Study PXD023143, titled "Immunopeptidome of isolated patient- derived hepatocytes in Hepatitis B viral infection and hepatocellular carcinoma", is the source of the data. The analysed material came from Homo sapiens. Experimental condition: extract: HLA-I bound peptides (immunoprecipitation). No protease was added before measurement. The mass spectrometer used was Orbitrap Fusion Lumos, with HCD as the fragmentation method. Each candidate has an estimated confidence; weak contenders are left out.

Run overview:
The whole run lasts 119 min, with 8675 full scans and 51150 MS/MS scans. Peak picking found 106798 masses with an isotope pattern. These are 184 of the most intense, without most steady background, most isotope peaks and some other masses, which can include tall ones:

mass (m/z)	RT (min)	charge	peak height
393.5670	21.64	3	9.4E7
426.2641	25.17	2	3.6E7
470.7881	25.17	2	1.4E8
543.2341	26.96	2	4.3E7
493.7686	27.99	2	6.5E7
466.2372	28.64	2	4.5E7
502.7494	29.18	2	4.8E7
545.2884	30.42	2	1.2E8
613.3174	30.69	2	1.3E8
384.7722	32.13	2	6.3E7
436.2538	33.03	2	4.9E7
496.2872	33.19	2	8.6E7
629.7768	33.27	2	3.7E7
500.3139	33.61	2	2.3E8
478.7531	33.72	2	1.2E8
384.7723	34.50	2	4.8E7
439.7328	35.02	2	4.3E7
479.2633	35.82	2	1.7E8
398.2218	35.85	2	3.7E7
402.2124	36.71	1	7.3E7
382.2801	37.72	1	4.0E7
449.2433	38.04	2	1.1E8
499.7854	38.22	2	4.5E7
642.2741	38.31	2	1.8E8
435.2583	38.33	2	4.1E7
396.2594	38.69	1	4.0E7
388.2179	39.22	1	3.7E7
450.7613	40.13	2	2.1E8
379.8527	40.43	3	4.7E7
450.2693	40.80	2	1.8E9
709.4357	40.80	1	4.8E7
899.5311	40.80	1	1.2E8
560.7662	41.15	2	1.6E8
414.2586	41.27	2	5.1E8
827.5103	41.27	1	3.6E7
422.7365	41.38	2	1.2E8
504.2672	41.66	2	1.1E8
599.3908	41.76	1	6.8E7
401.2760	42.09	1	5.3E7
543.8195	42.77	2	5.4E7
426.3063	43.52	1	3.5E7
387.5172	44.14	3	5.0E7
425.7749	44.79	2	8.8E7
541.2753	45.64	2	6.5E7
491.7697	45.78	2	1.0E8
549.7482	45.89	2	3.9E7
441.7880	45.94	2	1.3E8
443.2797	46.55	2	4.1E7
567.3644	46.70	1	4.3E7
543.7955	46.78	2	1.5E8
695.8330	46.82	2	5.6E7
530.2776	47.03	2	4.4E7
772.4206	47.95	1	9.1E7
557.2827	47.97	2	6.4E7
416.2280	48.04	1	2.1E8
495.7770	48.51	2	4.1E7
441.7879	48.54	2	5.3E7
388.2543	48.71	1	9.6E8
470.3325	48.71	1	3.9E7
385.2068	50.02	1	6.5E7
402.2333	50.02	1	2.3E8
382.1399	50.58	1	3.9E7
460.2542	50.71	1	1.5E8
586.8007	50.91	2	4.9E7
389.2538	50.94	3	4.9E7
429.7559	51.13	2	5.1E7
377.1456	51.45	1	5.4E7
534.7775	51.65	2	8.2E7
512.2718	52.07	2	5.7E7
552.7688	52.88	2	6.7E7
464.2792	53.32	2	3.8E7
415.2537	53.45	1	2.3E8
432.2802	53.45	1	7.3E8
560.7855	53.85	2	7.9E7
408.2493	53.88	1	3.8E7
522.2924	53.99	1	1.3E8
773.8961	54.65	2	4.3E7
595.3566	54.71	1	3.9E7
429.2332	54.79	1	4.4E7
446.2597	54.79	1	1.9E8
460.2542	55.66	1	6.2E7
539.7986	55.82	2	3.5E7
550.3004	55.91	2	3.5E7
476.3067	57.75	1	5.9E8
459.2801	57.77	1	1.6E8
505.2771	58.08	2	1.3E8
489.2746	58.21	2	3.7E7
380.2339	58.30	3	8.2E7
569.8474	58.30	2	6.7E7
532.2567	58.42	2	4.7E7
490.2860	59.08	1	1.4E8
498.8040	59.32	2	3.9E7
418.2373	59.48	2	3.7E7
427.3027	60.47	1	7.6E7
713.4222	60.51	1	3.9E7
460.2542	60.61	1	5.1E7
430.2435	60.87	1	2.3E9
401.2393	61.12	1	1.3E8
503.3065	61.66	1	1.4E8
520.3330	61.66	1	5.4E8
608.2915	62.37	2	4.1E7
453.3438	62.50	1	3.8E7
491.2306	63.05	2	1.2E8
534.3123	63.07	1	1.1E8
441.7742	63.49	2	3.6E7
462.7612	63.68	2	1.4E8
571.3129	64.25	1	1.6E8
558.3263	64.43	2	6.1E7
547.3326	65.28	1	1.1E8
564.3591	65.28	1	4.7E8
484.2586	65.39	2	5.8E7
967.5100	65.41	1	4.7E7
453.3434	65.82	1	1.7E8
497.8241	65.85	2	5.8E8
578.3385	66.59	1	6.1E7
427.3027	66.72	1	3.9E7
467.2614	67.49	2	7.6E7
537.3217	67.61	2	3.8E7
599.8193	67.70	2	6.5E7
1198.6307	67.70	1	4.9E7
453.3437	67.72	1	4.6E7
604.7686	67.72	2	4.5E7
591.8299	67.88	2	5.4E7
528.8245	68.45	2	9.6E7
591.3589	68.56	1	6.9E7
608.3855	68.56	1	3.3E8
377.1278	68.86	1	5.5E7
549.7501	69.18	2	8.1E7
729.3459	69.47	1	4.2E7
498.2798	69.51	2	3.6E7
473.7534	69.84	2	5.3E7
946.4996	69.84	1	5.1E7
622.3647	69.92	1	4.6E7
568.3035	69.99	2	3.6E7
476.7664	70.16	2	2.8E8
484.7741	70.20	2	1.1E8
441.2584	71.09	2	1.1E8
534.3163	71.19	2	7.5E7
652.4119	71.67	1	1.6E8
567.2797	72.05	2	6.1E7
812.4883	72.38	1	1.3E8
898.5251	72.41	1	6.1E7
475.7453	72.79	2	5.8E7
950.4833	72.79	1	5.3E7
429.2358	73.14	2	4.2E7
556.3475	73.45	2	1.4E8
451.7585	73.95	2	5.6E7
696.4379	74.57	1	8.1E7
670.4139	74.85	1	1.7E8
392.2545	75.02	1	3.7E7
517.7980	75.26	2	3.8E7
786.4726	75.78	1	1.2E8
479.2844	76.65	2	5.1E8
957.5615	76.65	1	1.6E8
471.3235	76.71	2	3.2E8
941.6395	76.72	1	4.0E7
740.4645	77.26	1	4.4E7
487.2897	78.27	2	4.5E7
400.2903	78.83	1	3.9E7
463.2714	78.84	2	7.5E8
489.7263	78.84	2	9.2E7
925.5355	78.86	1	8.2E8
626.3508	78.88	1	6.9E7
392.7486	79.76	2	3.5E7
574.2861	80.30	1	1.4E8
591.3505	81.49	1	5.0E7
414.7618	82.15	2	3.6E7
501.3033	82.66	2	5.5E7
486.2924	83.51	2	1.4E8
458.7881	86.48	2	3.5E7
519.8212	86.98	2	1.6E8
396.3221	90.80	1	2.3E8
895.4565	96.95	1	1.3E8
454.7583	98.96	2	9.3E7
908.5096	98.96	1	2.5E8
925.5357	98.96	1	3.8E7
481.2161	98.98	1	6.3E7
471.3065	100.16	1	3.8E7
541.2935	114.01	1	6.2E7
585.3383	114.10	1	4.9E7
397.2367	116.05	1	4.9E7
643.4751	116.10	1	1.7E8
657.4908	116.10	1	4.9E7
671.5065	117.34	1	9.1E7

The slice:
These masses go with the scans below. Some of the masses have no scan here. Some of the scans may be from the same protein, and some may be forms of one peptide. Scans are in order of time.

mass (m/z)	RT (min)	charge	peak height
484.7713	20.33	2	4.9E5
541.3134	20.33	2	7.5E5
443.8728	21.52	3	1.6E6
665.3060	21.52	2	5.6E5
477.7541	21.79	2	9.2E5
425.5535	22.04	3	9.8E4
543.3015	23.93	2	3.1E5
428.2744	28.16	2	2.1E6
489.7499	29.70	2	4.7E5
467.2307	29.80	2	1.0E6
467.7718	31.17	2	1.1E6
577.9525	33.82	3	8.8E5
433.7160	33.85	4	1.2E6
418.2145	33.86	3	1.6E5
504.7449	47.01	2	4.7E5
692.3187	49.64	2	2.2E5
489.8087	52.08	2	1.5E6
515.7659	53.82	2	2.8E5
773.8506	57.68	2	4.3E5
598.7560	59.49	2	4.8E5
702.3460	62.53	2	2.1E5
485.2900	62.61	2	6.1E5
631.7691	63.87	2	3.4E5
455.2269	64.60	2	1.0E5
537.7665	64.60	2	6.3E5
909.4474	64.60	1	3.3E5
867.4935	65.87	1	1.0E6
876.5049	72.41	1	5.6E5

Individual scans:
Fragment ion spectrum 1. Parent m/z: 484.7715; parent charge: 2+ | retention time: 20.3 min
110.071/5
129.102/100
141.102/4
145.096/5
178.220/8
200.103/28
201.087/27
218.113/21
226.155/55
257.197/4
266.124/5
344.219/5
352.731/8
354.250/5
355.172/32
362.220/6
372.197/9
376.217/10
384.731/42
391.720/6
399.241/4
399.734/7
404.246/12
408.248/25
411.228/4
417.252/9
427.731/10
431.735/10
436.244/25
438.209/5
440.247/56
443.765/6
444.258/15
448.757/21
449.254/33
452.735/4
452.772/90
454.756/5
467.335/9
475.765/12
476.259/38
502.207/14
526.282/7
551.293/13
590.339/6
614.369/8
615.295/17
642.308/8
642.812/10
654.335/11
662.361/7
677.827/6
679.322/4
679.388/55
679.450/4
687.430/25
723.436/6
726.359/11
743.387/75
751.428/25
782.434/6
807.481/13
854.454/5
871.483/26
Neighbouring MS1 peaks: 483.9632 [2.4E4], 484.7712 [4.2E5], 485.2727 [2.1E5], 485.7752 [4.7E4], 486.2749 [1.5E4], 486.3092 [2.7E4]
Candidates:
1. PKKLM[Oxidation]HQA (prob. 99%)
What each peak is:
m/z 110.071: imm(H)
m/z 200.103: y2-H2O
m/z 201.087: y2-NH3
m/z 218.113: y2
m/z 226.155: b2
m/z 257.197: int. KK
m/z 266.124: int. HQ
m/z 354.250: b3
m/z 355.172: y3
m/z 372.197: y6^2
m/z 376.217: b6^2
m/z 404.246: y7-CH4SO^2
m/z 427.731: y7-NH3^2
m/z 431.735: b7-NH3^2
m/z 436.244: y7^2
m/z 438.209: y4-CH4SO
m/z 440.247: b7^2
m/z 452.772: parent-CH4SO^2
m/z 467.335: b4
m/z 475.765: parent-H2O^2
m/z 476.259: parent-NH3^2
m/z 502.207: y4
m/z 526.282: int. KLM[Oxidation]H
m/z 551.293: y5-CH4SO
m/z 614.369: b5
m/z 615.295: y5
m/z 679.388: y6-CH4SO
m/z 687.430: b6-CH4SO
m/z 723.436: a6
m/z 726.359: y6-NH3
m/z 743.387: y6
m/z 751.428: b6
m/z 807.481: y7-CH4SO
m/z 854.454: y7-NH3
m/z 871.483: y7

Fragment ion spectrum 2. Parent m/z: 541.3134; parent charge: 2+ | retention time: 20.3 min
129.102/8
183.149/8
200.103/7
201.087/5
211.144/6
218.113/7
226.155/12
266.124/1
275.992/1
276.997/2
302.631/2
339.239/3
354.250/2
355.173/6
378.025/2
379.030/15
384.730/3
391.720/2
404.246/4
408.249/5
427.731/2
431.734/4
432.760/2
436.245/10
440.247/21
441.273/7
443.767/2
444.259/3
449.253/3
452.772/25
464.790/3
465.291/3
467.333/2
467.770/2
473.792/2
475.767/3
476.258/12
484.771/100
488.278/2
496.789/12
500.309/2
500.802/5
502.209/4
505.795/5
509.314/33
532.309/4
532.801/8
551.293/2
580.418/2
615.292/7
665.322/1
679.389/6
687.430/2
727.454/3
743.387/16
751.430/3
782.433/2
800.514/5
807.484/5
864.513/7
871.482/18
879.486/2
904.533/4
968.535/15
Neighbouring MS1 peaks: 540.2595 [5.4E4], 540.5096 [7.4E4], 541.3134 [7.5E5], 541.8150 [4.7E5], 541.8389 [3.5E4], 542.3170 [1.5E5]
Compared with scan 1, this peptide measures about 113.08 Da heavier. The peaks in common include that scan's y2, y3, y4, y5, y6, y7 and y7^2. Moved by the same mass: scan 1's b2 to 339.239 (b3 here), b3 to 467.333 (b4 here), b4 to 580.418 (b5 here), b5 to 727.454 (b6 here), b6 to 864.513 (b7 here).
Candidates:
1. IPKKLM[Oxidation]HQA (prob. 99%)
What each peak is:
m/z 183.149: a2
m/z 200.103: y2-H2O
m/z 201.087: y2-NH3
m/z 211.144: b2
m/z 218.113: y2
m/z 226.155: int. PK
m/z 266.124: int. HQ
m/z 339.239: b3
m/z 354.250: int. PKK
m/z 355.173: y3
m/z 404.246: y7-CH4SO^2
m/z 427.731: y7-NH3^2
m/z 432.760: b7^2
m/z 436.245: y7^2
m/z 452.772: y8-CH4SO^2
m/z 467.333: b4
m/z 476.258: y8-NH3^2
m/z 484.771: y8^2
m/z 488.278: b8-NH3^2
m/z 496.789: b8^2
m/z 502.209: y4
m/z 509.314: parent-CH4SO^2
m/z 532.309: parent-H2O^2
m/z 532.801: parent-NH3^2
m/z 551.293: y5-CH4SO
m/z 580.418: b5
m/z 615.292: y5
m/z 679.389: y6-CH4SO
m/z 727.454: b6
m/z 743.387: y6
m/z 751.430: int. PKKLM[Oxidation]H
m/z 800.514: b7-CH4SO
m/z 807.484: y7-CH4SO
m/z 864.513: b7
m/z 871.482: y7
m/z 904.533: y8-CH4SO
m/z 968.535: y8

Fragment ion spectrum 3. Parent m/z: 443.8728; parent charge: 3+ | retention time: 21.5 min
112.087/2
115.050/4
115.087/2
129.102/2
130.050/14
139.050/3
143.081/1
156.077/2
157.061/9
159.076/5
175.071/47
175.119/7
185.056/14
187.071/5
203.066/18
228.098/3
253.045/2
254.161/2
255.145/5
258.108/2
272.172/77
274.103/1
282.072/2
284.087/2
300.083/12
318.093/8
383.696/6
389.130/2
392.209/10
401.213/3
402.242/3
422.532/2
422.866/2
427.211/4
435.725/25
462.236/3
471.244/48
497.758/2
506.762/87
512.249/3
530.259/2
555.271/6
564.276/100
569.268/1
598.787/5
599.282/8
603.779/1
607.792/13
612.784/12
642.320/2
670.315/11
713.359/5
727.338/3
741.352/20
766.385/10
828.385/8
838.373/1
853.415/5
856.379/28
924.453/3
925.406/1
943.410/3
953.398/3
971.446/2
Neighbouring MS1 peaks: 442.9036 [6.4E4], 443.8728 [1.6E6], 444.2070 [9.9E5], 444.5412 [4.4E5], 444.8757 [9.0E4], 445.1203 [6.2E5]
Candidates:
1. DSDAASPREEPR (prob. 99%)
What each peak is:
m/z 112.087: imm(R-NH3)
m/z 115.087: int. AA-CO
m/z 143.081: int. AA
m/z 159.076: int. AS
m/z 175.071: a2
m/z 175.119: y1
m/z 185.056: b2-H2O
m/z 187.071: int. DA
m/z 203.066: b2
m/z 254.161: y2-H2O
m/z 255.145: y2-NH3
m/z 258.108: int. DAA
m/z 272.172: y2
m/z 274.103: int. SDA
m/z 300.083: b3-H2O
m/z 318.093: b3
m/z 383.696: y6-NH3^2
m/z 389.130: b4
m/z 392.209: y6^2
m/z 401.213: y3
m/z 427.211: y7-NH3^2
m/z 435.725: y7^2
m/z 462.236: y8-H2O^2
m/z 471.244: y8^2
m/z 497.758: y9-H2O^2
m/z 506.762: y9^2
m/z 512.249: y4-H2O
m/z 530.259: y4
m/z 555.271: y10-H2O^2
m/z 564.276: y10^2
m/z 598.787: y11-H2O^2
m/z 599.282: y11-NH3^2
m/z 607.792: y11^2
m/z 766.385: y6-NH3
m/z 853.415: y7-NH3
m/z 924.453: y8-NH3

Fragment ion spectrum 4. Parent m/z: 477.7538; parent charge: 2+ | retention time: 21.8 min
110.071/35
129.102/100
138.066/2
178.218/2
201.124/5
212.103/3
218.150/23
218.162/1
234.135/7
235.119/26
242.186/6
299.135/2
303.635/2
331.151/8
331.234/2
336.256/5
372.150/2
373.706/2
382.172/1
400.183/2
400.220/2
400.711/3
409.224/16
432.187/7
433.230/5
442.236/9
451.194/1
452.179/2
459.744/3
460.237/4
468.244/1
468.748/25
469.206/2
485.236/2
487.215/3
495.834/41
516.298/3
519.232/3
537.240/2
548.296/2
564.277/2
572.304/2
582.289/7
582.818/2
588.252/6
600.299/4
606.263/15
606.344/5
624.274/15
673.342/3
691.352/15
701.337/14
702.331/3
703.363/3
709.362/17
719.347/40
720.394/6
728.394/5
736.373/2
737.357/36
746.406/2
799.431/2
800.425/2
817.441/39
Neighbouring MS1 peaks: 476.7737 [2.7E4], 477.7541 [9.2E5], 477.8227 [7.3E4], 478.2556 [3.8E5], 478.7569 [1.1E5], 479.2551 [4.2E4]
Candidates:
1. HPNSTSLKA (prob. 99%)
What each peak is:
m/z 110.071: imm(H)
m/z 201.124: y2-NH3
m/z 212.103: int. PN
m/z 218.150: y2
m/z 235.119: b2
m/z 242.186: int. LK
m/z 299.135: int. PNS
m/z 303.635: b6-H2O^2
m/z 331.151: b3-H2O
m/z 331.234: y3
m/z 400.183: int. PNST
m/z 400.220: y8-H2O^2
m/z 400.711: y8-NH3^2
m/z 409.224: y8^2
m/z 433.230: b8^2
m/z 468.748: parent-H2O^2
m/z 487.215: int. PNSTS
m/z 519.232: b5-H2O
m/z 537.240: b5
m/z 600.299: int. PNSTSL
m/z 606.263: b6-H2O
m/z 606.344: y6
m/z 624.274: b6
m/z 703.363: y7-NH3
m/z 709.362: a7
m/z 719.347: b7-H2O
m/z 720.394: y7
m/z 737.357: b7
m/z 799.431: y8-H2O
m/z 817.441: y8

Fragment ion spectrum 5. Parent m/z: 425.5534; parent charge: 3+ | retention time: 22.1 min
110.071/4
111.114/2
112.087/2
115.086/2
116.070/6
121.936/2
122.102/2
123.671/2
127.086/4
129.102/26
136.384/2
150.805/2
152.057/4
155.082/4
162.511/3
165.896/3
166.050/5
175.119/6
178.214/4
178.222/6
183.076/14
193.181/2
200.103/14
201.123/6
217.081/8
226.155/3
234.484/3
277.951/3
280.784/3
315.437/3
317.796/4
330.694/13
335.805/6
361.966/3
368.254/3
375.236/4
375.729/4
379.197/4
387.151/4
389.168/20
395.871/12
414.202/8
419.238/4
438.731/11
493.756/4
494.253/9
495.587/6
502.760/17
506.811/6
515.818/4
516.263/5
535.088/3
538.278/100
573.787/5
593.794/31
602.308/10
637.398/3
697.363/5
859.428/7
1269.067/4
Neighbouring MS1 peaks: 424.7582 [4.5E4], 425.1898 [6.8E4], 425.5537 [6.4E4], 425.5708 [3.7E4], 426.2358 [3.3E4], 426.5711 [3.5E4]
Candidates:
1. AQAQTDRESLR (prob. 99%)
What each peak is:
m/z 112.087: imm(R-NH3)
m/z 175.119: y1
m/z 183.076: b2-NH3
m/z 200.103: b2
m/z 201.123: int. SL
m/z 217.081: int. TD
m/z 330.694: y5^2
m/z 375.236: y3
m/z 379.197: y6-H2O^2
m/z 438.731: y7^2
m/z 493.756: y8-H2O^2
m/z 502.760: y8^2
m/z 538.278: y9^2
m/z 593.794: y10-NH3^2
m/z 602.308: y10^2
m/z 859.428: y7-NH3

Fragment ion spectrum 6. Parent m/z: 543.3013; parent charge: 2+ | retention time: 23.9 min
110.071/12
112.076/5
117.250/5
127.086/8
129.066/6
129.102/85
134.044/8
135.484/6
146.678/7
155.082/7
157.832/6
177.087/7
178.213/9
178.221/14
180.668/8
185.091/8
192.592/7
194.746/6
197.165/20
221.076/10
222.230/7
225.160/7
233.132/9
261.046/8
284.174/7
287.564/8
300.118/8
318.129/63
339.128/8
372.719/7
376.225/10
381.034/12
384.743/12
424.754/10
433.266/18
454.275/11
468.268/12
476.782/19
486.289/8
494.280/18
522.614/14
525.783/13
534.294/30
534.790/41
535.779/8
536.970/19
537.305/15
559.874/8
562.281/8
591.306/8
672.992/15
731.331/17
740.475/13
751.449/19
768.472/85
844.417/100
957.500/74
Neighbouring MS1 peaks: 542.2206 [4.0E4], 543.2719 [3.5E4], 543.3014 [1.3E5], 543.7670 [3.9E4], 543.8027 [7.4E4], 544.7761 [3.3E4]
Candidates:
1. KIIRQEPSD (prob. 99%)
What each peak is:
m/z 134.044: y1
m/z 185.091: int. PS
m/z 221.076: y2
m/z 225.160: b2-NH3
m/z 300.118: y3-H2O
m/z 318.129: y3
m/z 376.225: b6-NH3^2
m/z 384.743: b6^2
m/z 424.754: b7-NH3^2
m/z 433.266: b7^2
m/z 468.268: b8-NH3^2
m/z 476.782: b8^2
m/z 534.294: parent-H2O^2
m/z 534.790: parent-NH3^2
m/z 731.331: y6
m/z 740.475: a6
m/z 751.449: b6-NH3
m/z 768.472: b6
m/z 844.417: y7
m/z 957.500: y8

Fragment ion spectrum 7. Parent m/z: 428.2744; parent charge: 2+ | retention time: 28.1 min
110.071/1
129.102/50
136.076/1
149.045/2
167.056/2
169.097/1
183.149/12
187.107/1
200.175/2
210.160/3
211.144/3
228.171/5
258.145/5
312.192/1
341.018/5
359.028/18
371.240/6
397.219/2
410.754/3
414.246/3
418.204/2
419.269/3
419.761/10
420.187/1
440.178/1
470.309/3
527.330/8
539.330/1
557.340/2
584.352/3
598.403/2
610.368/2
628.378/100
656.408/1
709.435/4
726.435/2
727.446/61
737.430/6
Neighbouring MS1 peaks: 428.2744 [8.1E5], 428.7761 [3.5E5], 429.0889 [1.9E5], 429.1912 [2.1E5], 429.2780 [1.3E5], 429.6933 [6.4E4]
Candidates:
1. KVTIRPAA (prob. 99%)
What each peak is:
m/z 169.097: int. PA
m/z 200.175: a2
m/z 210.160: b2-H2O
m/z 211.144: b2-NH3
m/z 228.171: b2
m/z 258.145: y3
m/z 312.192: b3-NH3
m/z 371.240: int. TIR
m/z 397.219: y4-NH3
m/z 414.246: y4
m/z 419.269: parent-H2O^2
m/z 419.761: parent-NH3^2
m/z 470.309: int. VTIR
m/z 527.330: y5
m/z 598.403: b5
m/z 610.368: y6-H2O
m/z 628.378: y6
m/z 709.435: y7-H2O
m/z 727.446: y7

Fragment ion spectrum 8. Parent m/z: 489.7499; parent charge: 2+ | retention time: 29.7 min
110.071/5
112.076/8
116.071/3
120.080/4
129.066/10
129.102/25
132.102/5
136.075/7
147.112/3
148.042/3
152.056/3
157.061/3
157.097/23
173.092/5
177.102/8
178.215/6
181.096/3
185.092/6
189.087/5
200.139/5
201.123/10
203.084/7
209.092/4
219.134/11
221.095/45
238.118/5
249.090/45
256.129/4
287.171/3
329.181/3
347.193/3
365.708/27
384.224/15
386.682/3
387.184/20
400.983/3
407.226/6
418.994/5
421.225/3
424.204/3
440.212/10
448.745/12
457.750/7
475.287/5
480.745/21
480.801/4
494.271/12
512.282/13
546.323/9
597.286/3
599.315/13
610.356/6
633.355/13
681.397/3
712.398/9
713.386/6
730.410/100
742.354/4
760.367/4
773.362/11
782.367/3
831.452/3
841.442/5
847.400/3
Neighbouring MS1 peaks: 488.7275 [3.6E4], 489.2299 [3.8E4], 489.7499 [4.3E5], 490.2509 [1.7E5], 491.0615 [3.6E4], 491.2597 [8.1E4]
Candidates:
1. M[Oxidation]TPSAKQSL (prob. 99%)
What each peak is:
m/z 132.102: y1
m/z 185.092: b2-CH4SO
m/z 200.139: int. AK
m/z 201.123: y2-H2O
m/z 219.134: y2
m/z 221.095: a2
m/z 238.118: int. PSA-H2O
m/z 249.090: b2
m/z 256.129: int. PSA
m/z 287.171: int. SAK
m/z 329.181: y3-H2O
m/z 347.193: y3
m/z 365.708: y7^2
m/z 384.224: int. PSAK
m/z 407.226: y8-H2O^2
m/z 424.204: b8^2
m/z 440.212: b5-CH4SO
m/z 457.750: parent-CH4SO^2
m/z 475.287: y4
m/z 480.745: parent-H2O^2
m/z 512.282: int. PSAKQ
m/z 546.323: y5
m/z 599.315: int. PSAKQS
m/z 633.355: y6
m/z 712.398: y7-H2O
m/z 713.386: y7-NH3
m/z 730.410: y7
m/z 742.354: b7-H2O
m/z 760.367: b7
m/z 831.452: y8
m/z 847.400: b8

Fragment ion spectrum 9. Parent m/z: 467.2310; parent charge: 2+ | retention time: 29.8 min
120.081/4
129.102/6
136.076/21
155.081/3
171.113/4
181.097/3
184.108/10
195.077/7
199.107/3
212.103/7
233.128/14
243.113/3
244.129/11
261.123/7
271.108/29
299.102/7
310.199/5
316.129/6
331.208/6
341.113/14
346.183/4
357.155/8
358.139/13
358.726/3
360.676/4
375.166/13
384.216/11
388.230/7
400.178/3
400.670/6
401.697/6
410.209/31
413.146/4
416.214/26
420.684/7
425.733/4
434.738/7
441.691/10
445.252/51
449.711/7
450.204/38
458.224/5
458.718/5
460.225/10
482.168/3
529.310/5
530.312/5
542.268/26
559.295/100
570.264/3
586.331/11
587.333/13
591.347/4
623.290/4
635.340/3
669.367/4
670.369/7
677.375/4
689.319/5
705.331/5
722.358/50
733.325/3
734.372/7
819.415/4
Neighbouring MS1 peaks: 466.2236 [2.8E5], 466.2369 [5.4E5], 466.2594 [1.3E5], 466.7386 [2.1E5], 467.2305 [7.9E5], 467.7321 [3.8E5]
Candidates:
1. NPYNGGGRV (prob. 99%)
What each peak is:
m/z 136.076: imm(Y)
m/z 184.108: a2
m/z 195.077: b2-NH3
m/z 212.103: b2
m/z 233.128: int. PY-CO
m/z 261.123: int. PY
m/z 331.208: y3
m/z 357.155: b3-H2O
m/z 358.139: b3-NH3
m/z 375.166: b3
m/z 388.230: y4
m/z 400.178: b8-NH3^2
m/z 401.697: y8-NH3^2
m/z 410.209: y8^2
m/z 445.252: y5
m/z 458.224: parent-H2O^2
m/z 458.718: parent-NH3^2
m/z 542.268: y6-NH3
m/z 559.295: y6
m/z 705.331: y7-NH3
m/z 722.358: y7
m/z 819.415: y8

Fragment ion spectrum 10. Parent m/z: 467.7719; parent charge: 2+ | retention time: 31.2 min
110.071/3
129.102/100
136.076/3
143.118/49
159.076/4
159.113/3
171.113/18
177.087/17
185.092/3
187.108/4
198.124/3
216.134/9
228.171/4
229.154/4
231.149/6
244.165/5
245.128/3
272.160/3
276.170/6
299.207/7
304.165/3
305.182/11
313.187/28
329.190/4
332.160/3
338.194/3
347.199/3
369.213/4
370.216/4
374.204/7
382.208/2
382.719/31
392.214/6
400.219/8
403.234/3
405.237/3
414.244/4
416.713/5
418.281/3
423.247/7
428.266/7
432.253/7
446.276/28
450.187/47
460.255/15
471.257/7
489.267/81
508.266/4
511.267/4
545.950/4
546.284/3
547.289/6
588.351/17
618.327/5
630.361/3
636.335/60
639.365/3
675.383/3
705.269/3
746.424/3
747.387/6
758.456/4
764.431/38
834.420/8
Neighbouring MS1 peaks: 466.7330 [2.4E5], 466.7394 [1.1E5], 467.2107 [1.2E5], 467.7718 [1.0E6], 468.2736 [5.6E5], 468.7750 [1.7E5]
Candidates:
1. AVKFPSKSA (prob. 99%)
What each peak is:
m/z 143.118: a2
m/z 159.076: y2-H2O
m/z 171.113: b2
m/z 177.087: y2
m/z 185.092: int. PS
m/z 198.124: int. SK-H2O
m/z 216.134: int. SK
m/z 228.171: int. VK
m/z 245.128: int. FP
m/z 276.170: int. KF
m/z 299.207: b3
m/z 305.182: y3
m/z 313.187: int. PSK
m/z 332.160: int. FPS
m/z 374.204: y4-H2O
m/z 382.719: y7^2
m/z 392.214: y4
m/z 400.219: int. PSKS
m/z 414.244: b8-H2O^2
m/z 418.281: a4
m/z 423.247: b8^2
m/z 428.266: b4-H2O
m/z 432.253: y8^2
m/z 446.276: b4
m/z 460.255: int. KFPS
m/z 471.257: y5-H2O
m/z 489.267: y5
m/z 618.327: y6-H2O
m/z 630.361: b6
m/z 636.335: y6
m/z 746.424: y7-H2O
m/z 758.456: b7
m/z 764.431: y7

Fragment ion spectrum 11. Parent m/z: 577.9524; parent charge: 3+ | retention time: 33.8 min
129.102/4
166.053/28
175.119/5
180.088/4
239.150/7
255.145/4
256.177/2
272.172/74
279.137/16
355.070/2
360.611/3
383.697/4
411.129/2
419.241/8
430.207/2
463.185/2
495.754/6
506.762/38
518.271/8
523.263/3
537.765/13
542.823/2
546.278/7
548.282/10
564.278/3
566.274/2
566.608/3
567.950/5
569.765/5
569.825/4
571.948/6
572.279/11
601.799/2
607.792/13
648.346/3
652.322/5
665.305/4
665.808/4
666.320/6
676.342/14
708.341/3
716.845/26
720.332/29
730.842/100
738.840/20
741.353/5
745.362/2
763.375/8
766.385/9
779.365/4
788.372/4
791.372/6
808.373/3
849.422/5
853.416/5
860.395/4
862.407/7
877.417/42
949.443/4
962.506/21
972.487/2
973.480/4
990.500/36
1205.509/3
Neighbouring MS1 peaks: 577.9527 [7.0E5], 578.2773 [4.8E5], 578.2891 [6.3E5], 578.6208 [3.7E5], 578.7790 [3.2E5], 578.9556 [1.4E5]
Relative to scan 3, the neutral mass is about 402.24 Da heavier. The peaks in common include that scan's y1, y2, y9^2, y10^2 and y11^2. Shifted by that mass: scan 3's b3 to 720.332 (b6 here), b4 to 791.372 (b7 here).
Candidates:
1. VRFDSDAASPREEPR (prob. 99%)
What each peak is:
m/z 175.119: y1
m/z 239.150: b2-NH3
m/z 255.145: y2-NH3
m/z 256.177: b2
m/z 272.172: y2
m/z 383.697: y6-NH3^2
m/z 506.762: y9^2
m/z 518.271: b4
m/z 564.278: y10^2
m/z 571.948: parent-H2O^3
m/z 572.279: parent-NH3^3
m/z 601.799: b11^2
m/z 607.792: y11^2
m/z 665.305: y12^2
m/z 665.808: y12^2 13C
m/z 666.320: b12^2
m/z 720.332: b6
m/z 730.842: b13^2
m/z 738.840: y13^2
m/z 766.385: y6-NH3
m/z 779.365: b14^2
m/z 791.372: b7
m/z 808.373: y14-NH3^2
m/z 853.416: y7-NH3
m/z 862.407: b8
m/z 949.443: b9
Looks chimeric with: RYVEQSNLM[Oxidation] [z=2] - y1 166.053, y2 279.137, b3 419.241, b4 548.282, b5 676.342, b6 763.375, b7 877.417, b8 990.500

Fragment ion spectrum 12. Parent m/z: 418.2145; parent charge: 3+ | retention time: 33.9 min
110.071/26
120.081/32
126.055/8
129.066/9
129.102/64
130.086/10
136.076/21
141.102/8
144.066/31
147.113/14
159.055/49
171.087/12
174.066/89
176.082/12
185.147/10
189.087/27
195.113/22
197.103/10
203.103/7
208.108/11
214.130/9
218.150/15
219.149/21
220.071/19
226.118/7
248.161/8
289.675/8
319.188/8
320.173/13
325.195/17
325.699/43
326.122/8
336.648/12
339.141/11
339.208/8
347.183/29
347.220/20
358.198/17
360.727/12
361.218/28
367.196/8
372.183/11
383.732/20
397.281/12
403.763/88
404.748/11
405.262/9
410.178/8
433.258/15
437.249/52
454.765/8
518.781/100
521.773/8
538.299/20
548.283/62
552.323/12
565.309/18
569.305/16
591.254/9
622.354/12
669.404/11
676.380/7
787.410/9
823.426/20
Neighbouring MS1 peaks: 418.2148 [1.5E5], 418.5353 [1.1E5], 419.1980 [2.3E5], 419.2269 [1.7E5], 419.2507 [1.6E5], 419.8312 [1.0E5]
Candidates:
1. DTGRPSTTVRY (prob. 99%)
What each peak is:
m/z 136.076: imm(Y)
m/z 189.087: a2
m/z 320.173: y5^2
m/z 437.249: y3
m/z 518.781: y9^2
m/z 538.299: y4
m/z 569.305: y10^2
m/z 823.426: y7

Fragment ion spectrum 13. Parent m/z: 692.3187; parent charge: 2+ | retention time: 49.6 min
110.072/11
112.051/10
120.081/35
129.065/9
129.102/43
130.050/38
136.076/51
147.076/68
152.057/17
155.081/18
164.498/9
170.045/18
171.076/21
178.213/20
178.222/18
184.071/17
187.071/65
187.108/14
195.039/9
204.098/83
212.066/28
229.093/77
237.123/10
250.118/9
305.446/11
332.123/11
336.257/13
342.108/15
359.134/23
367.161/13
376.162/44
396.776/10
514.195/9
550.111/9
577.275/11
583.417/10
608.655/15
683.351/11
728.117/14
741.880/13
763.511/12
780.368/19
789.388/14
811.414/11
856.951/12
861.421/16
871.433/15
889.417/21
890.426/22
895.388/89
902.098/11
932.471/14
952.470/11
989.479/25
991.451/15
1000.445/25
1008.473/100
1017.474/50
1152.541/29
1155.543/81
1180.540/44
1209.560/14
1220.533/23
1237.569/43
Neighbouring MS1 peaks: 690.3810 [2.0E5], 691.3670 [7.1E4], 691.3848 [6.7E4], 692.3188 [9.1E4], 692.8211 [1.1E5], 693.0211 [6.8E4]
Candidates:
1. NNFLDREQYGQ (prob. 99%)
What each peak is:
m/z 120.081: imm(F)
m/z 129.065: y1-H2O
m/z 130.050: y1-NH3
m/z 136.076: imm(Y)
m/z 147.076: y1
m/z 187.071: y2-NH3
m/z 204.098: y2
m/z 212.066: b2-NH3
m/z 229.093: b2
m/z 359.134: b3-NH3
m/z 367.161: y3
m/z 376.162: b3
m/z 577.275: int. REQY
m/z 780.368: y6
m/z 861.421: a7
m/z 889.417: b7
m/z 890.426: b7 13C
m/z 895.388: y7
m/z 989.479: a8
m/z 991.451: y8-NH3
m/z 1000.445: b8-NH3
m/z 1008.473: y8
m/z 1017.474: b8
m/z 1152.541: a9
m/z 1155.543: y9
m/z 1180.540: b9
m/z 1209.560: a10
m/z 1220.533: b10-NH3
m/z 1237.569: b10

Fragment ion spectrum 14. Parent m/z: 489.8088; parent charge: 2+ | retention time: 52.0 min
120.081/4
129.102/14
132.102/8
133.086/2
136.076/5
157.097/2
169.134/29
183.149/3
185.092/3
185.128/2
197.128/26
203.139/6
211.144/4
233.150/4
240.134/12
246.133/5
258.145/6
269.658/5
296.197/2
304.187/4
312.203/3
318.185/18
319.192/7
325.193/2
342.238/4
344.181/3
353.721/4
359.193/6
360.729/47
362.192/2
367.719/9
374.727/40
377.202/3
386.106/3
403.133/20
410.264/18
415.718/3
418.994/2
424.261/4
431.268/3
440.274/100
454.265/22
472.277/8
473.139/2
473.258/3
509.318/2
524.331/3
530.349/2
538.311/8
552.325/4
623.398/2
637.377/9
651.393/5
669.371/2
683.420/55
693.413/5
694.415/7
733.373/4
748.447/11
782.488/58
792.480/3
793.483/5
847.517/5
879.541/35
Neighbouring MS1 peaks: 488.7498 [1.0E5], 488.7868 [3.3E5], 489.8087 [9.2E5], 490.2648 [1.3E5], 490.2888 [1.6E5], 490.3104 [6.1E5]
Candidates:
1. VPVGRQPII (prob. 99%)
What each peak is:
m/z 129.102: int. VG-CO
m/z 132.102: y1
m/z 157.097: int. VG
m/z 169.134: a2
m/z 183.149: int. PI-CO
m/z 197.128: b2
m/z 211.144: int. PI
m/z 296.197: b3
m/z 319.192: b6^2
m/z 342.238: y3
m/z 367.719: b7^2
m/z 424.261: b8^2
m/z 440.274: y8^2
m/z 509.318: b5
m/z 538.311: int. PVGRQ
m/z 637.377: b6
m/z 683.420: y6
m/z 782.488: y7
m/z 847.517: b8
m/z 879.541: y8

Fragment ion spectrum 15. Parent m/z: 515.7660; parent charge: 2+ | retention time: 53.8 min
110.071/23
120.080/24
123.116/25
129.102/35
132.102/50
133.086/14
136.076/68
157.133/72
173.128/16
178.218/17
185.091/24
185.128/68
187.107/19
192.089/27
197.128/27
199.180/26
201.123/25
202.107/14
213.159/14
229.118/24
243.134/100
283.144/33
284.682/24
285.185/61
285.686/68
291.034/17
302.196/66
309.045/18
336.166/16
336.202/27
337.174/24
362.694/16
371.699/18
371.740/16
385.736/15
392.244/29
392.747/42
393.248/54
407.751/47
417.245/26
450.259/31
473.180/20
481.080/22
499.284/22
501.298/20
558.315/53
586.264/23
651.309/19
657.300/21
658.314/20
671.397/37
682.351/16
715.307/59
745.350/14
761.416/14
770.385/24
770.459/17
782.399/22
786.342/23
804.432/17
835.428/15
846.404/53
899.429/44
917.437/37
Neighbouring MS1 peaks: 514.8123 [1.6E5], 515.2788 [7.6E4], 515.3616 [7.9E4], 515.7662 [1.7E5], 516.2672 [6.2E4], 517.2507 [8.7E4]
Candidates:
1. LATSHM[Oxidation]LEL (prob. 99%)
What each peak is:
m/z 110.071: imm(H)
m/z 132.102: y1
m/z 157.133: a2
m/z 185.128: b2
m/z 243.134: y2-H2O
m/z 473.180: int. TSHM[Oxidation]
m/z 657.300: b6
m/z 658.314: y5
m/z 745.350: y6
m/z 770.385: b7
m/z 782.399: y7-CH4SO
m/z 835.428: b8-CH4SO
m/z 846.404: y7
m/z 899.429: b8
m/z 917.437: y8

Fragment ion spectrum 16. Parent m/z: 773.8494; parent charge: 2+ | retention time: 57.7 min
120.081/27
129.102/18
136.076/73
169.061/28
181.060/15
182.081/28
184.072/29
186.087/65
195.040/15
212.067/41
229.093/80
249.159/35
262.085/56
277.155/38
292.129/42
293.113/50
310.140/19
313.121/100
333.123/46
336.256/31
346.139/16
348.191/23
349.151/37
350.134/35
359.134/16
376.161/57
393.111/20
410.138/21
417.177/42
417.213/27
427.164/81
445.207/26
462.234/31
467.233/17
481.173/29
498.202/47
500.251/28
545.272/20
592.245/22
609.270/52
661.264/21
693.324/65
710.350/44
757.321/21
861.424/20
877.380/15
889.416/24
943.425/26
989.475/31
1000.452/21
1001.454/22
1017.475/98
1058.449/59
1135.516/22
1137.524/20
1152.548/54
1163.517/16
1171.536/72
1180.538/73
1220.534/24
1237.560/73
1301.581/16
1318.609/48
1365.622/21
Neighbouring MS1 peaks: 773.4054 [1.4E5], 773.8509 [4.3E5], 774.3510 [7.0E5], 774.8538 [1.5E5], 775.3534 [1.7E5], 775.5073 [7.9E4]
Relative to scan 13, the neutral mass is about 163.06 Da heavier. Recurring here: scan 13's b2, b3, b7, b8, b9 and b10. Shifted by that mass: that scan's y1 to 310.140 (y2 here), y6 to 943.425 (y7 here), y7 to 1058.449 (y8 here), y8 to 1171.536 (y9 here), y9 to 1318.609 (y10 here).
Candidates:
1. NNFLDREQYGQY (prob. 99%)
What each peak is:
m/z 120.081: imm(F)
m/z 136.076: imm(Y)
m/z 182.081: y1
m/z 186.087: int. GQ
m/z 212.067: b2-NH3
m/z 229.093: b2
m/z 292.129: y2-H2O
m/z 293.113: y2-NH3
m/z 310.140: y2
m/z 349.151: y3-H2O
m/z 350.134: y3-NH3
m/z 359.134: b3-NH3
m/z 376.161: b3
m/z 445.207: b7^2
m/z 861.424: a7
m/z 889.416: b7
m/z 943.425: y7
m/z 989.475: a8
m/z 1000.452: b8-NH3
m/z 1001.454: b8-NH3 13C
m/z 1017.475: b8
m/z 1058.449: y8
m/z 1152.548: a9
m/z 1163.517: b9-NH3
m/z 1171.536: y9
m/z 1180.538: b9
m/z 1220.534: b10-NH3
m/z 1237.560: b10
m/z 1301.581: y10-NH3
m/z 1318.609: y10
m/z 1365.622: b11

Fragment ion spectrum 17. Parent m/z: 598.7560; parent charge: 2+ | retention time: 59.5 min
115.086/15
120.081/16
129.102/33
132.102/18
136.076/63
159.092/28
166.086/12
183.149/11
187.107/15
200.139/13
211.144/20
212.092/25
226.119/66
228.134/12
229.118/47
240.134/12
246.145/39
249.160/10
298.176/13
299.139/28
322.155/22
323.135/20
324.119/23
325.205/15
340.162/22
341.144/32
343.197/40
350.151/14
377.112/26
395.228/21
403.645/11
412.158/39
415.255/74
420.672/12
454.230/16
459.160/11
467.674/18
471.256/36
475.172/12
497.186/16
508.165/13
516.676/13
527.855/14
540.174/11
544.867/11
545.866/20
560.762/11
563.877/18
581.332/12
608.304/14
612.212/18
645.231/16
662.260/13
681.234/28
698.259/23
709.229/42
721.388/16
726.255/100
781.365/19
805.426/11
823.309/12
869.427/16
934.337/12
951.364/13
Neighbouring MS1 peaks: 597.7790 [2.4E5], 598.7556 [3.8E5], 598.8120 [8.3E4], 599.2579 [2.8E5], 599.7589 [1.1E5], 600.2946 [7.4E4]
Candidates:
1. WYM[Oxidation]DNPQNL (prob. 99%)
What each peak is:
m/z 132.102: y1
m/z 136.076: imm(Y)
m/z 159.092: imm(W)
m/z 228.134: y2-H2O
m/z 229.118: y2-NH3
m/z 246.145: y2
m/z 322.155: a2
m/z 340.162: int. NPQ
m/z 350.151: b2
m/z 377.112: int. M[Oxidation]DN
m/z 454.230: y4-NH3
m/z 471.256: y4
m/z 497.186: b3
m/z 540.174: int. YM[Oxidation]DN
m/z 612.212: b4
m/z 662.260: b5-CH4SO
m/z 698.259: a5
m/z 709.229: b5-NH3
m/z 726.255: b5
m/z 823.309: b6
m/z 934.337: b7-NH3
m/z 951.364: b7

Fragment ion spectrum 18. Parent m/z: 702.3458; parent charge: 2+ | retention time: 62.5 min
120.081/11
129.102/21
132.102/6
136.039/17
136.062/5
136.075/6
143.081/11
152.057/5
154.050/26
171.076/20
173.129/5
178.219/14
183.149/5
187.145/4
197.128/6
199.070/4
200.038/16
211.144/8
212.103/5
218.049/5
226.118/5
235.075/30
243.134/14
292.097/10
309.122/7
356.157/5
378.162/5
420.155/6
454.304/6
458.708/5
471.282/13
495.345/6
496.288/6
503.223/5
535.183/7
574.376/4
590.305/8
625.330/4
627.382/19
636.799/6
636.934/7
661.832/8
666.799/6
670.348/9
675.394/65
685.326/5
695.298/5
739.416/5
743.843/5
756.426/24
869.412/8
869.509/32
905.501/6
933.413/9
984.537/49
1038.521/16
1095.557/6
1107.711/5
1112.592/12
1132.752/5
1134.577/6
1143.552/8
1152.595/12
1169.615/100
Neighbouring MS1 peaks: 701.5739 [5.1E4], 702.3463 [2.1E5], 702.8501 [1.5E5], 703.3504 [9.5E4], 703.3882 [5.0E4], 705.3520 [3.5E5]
Candidates:
1. SM[Oxidation]GQDLERPLEL (prob. 99%)
What each peak is:
m/z 132.102: y1
m/z 171.076: b2-CH4SO
m/z 183.149: int. PL-CO
m/z 211.144: int. PL
m/z 235.075: b2
m/z 243.134: y2-H2O
m/z 292.097: b3
m/z 356.157: b4-CH4SO
m/z 420.155: b4
m/z 471.282: y4
m/z 496.288: int. LERP
m/z 535.183: b5
m/z 627.382: y5
m/z 636.799: b11^2
m/z 670.348: parent-CH4SO^2
m/z 756.426: y6
m/z 869.412: b8-CH4SO
m/z 869.509: y7
m/z 933.413: b8
m/z 984.537: y8
m/z 1112.592: y9
m/z 1143.552: b10
m/z 1152.595: y10-NH3
m/z 1169.615: y10

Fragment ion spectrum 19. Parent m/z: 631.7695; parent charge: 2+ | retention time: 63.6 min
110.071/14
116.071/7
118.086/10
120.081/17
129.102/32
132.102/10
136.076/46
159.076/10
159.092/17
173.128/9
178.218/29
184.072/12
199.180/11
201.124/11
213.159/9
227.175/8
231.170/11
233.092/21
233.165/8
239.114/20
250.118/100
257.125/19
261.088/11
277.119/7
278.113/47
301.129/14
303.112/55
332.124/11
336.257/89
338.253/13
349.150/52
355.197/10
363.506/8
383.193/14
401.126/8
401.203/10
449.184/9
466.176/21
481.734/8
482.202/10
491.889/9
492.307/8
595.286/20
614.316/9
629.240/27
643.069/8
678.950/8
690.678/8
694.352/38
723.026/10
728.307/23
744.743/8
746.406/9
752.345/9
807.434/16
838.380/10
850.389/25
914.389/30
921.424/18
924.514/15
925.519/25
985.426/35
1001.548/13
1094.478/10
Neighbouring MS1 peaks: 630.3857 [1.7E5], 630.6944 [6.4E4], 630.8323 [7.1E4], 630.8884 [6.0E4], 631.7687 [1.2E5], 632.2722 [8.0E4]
Candidates:
1. NYAWVYYHM[Oxidation] (prob. 99%)
What each peak is:
m/z 110.071: imm(H)
m/z 136.076: imm(Y)
m/z 159.092: imm(W)
m/z 239.114: y2-CH4SO
m/z 250.118: a2
m/z 261.088: b2-NH3
m/z 278.113: b2
m/z 301.129: int. YH
m/z 303.112: y2
m/z 332.124: b3-NH3
m/z 349.150: b3
m/z 466.176: y3
m/z 629.240: y4
m/z 728.307: y5
m/z 850.389: y6-CH4SO
m/z 914.389: y6
m/z 921.424: y7-CH4SO
m/z 985.426: y7

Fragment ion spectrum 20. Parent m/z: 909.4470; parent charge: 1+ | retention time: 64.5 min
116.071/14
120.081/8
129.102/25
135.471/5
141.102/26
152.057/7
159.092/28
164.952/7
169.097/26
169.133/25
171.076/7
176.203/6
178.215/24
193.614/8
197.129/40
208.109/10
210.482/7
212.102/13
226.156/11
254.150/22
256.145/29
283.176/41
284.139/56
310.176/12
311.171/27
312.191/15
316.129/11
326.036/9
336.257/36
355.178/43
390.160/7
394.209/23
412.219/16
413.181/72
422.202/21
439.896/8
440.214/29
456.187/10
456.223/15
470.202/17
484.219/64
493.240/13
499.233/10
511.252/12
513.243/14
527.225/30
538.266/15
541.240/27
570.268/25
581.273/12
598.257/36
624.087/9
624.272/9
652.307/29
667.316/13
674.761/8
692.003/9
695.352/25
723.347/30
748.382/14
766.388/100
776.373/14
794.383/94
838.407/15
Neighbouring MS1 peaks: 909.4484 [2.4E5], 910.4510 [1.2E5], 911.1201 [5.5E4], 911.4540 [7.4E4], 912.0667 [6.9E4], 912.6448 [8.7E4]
Candidates:
1. APWEGGPVP (prob. 95%)
What each peak is:
m/z 116.071: y1
m/z 141.102: a2
m/z 159.092: imm(W)
m/z 169.097: b2
m/z 197.129: y2-H2O
m/z 212.102: int. GGP
m/z 254.150: int. GPV
m/z 311.171: int. GGPV
m/z 312.191: y3
m/z 355.178: b3
m/z 413.181: int. PWE
m/z 456.223: a4
m/z 470.202: int. PWEG
m/z 484.219: b4
m/z 513.243: a5
m/z 527.225: int. PWEGG
m/z 541.240: b5
m/z 570.268: a6
m/z 598.257: b6
m/z 723.347: y7-H2O
m/z 766.388: a8
m/z 776.373: b8-H2O
m/z 794.383: b8
m/z 838.407: y8

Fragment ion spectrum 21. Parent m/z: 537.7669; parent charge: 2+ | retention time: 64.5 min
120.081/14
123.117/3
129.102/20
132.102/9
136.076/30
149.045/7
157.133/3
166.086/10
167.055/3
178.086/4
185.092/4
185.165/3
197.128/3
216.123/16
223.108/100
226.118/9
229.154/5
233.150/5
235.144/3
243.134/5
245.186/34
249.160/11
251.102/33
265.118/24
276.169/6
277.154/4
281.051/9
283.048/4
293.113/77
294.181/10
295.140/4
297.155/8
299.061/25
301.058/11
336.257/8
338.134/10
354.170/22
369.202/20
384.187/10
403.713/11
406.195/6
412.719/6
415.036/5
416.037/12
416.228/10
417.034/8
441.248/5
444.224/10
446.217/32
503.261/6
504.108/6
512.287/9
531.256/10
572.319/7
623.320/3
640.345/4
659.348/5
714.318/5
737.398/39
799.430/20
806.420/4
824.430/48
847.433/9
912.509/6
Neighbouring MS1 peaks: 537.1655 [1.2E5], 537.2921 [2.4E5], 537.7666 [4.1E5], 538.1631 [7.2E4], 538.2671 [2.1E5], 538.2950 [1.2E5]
Candidates:
1. SYSPQAFKF (prob. 99%)
What each peak is:
m/z 120.081: imm(F)
m/z 136.076: imm(Y)
m/z 166.086: y1
m/z 185.092: int. SP
m/z 223.108: a2
m/z 226.118: int. PQ
m/z 251.102: b2
m/z 276.169: y2-H2O
m/z 277.154: y2-NH3
m/z 294.181: y2
m/z 297.155: int. PQA
m/z 338.134: b3
m/z 369.202: y6^2
m/z 384.187: int. SPQA
m/z 403.713: y7-H2O^2
m/z 412.719: y7^2
m/z 441.248: y3
m/z 444.224: int. PQAF
m/z 446.217: b8-H2O^2
m/z 512.287: y4
m/z 572.319: int. PQAFK
m/z 623.320: y5-NH3
m/z 640.345: y5
m/z 737.398: y6
m/z 806.420: y7-H2O
m/z 824.430: y7

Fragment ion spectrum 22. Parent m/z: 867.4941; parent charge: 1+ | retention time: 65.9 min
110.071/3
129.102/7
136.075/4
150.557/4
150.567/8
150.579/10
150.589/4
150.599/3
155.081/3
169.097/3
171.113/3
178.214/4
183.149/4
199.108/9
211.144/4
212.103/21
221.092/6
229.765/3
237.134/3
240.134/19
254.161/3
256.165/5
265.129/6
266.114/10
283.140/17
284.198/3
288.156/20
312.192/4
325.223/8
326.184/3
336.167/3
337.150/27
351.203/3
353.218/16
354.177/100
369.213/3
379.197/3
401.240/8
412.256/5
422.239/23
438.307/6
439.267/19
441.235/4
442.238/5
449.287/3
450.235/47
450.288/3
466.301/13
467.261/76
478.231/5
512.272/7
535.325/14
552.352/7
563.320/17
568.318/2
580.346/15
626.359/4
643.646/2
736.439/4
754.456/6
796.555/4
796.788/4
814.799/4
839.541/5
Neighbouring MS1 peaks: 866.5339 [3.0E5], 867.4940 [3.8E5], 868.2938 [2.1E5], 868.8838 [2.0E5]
Candidates:
1. NPAALLPTA (prob. 95%)
What each peak is:
m/z 169.097: int. PA
m/z 171.113: int. PT-CO
m/z 183.149: int. LP-CO
m/z 199.108: int. PT
m/z 211.144: int. LP
m/z 212.103: b2
m/z 240.134: int. PAA
m/z 256.165: int. AAL
m/z 283.140: b3
m/z 288.156: y3
m/z 312.192: int. LPT
m/z 326.184: a4
m/z 336.167: b4-H2O
m/z 337.150: b4-NH3
m/z 353.218: int. PAAL
m/z 354.177: b4
m/z 401.240: y4
m/z 439.267: a5
m/z 450.235: b5-NH3
m/z 466.301: int. PAALL
m/z 467.261: b5
m/z 552.352: a6
m/z 563.320: b6-NH3
m/z 580.346: b6

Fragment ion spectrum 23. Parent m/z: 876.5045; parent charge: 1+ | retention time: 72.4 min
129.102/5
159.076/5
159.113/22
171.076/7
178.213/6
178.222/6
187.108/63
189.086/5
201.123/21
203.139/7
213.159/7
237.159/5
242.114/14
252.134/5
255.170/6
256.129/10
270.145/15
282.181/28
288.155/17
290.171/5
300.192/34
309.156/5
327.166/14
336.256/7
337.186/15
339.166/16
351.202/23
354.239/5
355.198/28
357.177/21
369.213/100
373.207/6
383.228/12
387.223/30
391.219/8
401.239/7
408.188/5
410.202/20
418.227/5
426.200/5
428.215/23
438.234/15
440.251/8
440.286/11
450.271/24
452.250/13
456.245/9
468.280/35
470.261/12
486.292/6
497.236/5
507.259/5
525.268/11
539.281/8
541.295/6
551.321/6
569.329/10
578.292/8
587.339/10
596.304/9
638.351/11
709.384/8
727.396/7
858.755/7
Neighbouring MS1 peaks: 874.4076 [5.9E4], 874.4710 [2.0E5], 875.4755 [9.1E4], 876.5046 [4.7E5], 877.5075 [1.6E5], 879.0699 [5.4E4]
Candidates:
1. SVISVTSAL (prob. 98%)
What each peak is:
m/z 159.113: a2
m/z 187.108: b2
m/z 203.139: y2
m/z 270.145: int. SVT-H2O
m/z 288.155: int. SVT
m/z 290.171: y3
m/z 300.192: b3
m/z 369.213: b4-H2O
m/z 373.207: y4-H2O
m/z 387.223: b4
m/z 391.219: y4
m/z 401.239: int. ISVT
m/z 468.280: b5-H2O
m/z 486.292: b5
m/z 569.329: b6-H2O
m/z 587.339: b6
m/z 727.396: b8-H2O

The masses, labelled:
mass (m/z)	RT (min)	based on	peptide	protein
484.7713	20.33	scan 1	PKKLM[Oxidation]HQA	TXNRD1 (or a close relative)
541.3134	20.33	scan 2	IPKKLM[Oxidation]HQA	TXNRD1 (or a close relative)
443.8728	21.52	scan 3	DSDAASPREEPR	HLA-B
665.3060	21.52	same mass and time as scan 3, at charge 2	DSDAASPREEPR	HLA-B
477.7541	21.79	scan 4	HPNSTSLKA	TRIM25
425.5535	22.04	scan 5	AQAQTDRESLR	HLA-B
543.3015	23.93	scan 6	KIIRQEPSD	DSG1, a contaminant
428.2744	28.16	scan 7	KVTIRPAA	PARP14
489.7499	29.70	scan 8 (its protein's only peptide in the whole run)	M[Oxidation]TPSAKQSL	POLR2E (rests on one peptide)
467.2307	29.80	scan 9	NPYNGGGRV	PARP14
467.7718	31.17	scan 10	AVKFPSKSA	VPS13D
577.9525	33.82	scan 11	VRFDSDAASPREEPR	HLA-B
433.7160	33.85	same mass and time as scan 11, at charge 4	VRFDSDAASPREEPR	HLA-B
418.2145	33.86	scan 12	DTGRPSTTVRY	DSG1, a contaminant
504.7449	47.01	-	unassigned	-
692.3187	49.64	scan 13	NNFLDREQYGQ	DSG1, a contaminant
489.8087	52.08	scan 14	VPVGRQPII	LATS1
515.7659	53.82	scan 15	LATSHM[Oxidation]LEL	VPS13D
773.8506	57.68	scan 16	NNFLDREQYGQY	DSG1, a contaminant
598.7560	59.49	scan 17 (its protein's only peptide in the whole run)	WYM[Oxidation]DNPQNL	PLEKHA2 (or a close relative) (rests on one peptide)
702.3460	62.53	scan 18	SM[Oxidation]GQDLERPLEL	DSG1, a contaminant
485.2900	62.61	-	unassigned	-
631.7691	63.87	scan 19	NYAWVYYHM[Oxidation]	IFIT2 (or a close relative)
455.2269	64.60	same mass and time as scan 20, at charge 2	APWEGGPVP	WASHC2A (or a close relative)
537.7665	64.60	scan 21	SYSPQAFKF	LATS1
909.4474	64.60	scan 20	APWEGGPVP	WASHC2A (or a close relative)
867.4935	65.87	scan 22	NPAALLPTA	WASHC2A (or a close relative)
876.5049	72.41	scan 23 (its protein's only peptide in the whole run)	SVISVTSAL	NEK1 (rests on one peptide)

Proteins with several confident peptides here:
- Scans 1 and 2: 2 peptides of Thioredoxin reductase 1, cytoplasmic (TXNRD1, Q16881). These scans cover residues 215-223 of its 649 residues. Each could also come from a close relative.
- Scans 3, 5 and 11: 3 peptides of HLA class I histocompatibility antigen, B alpha chain (HLA-B, P01889). These scans cover residues 58-72 and 93-103 of its 362 residues.
- Scans 6, 12, 13, 16 and 18: 5 peptides of Desmoglein-1 (DSG1, Q02413), a common contaminant. These scans cover residues 132-143, 197-205, 222-233 and 413-423 of its 1049 residues.
- Scans 7 and 9: 2 peptides of Protein mono-ADP-ribosyltransferase PARP14 (PARP14, Q460N5). These scans cover residues 250-258 and 363-370 of its 1801 residues.
- Scans 10 and 15: 2 peptides of Intermembrane lipid transfer protein VPS13D (VPS13D, Q5THJ4). These scans cover residues 3864-3872 and 3914-3922 of its 4388 residues.
- Scans 14 and 21: 2 peptides of Serine/threonine-protein kinase LATS1 (LATS1, O95835). These scans cover residues 323-331 and 633-641 of its 1130 residues.
- Scans 20 and 22: 2 peptides of WASH complex subunit 2A (WASHC2A, Q641Q2). These scans cover residues 964-972 and 1101-1109 of its 1341 residues. Each could also come from a close relative.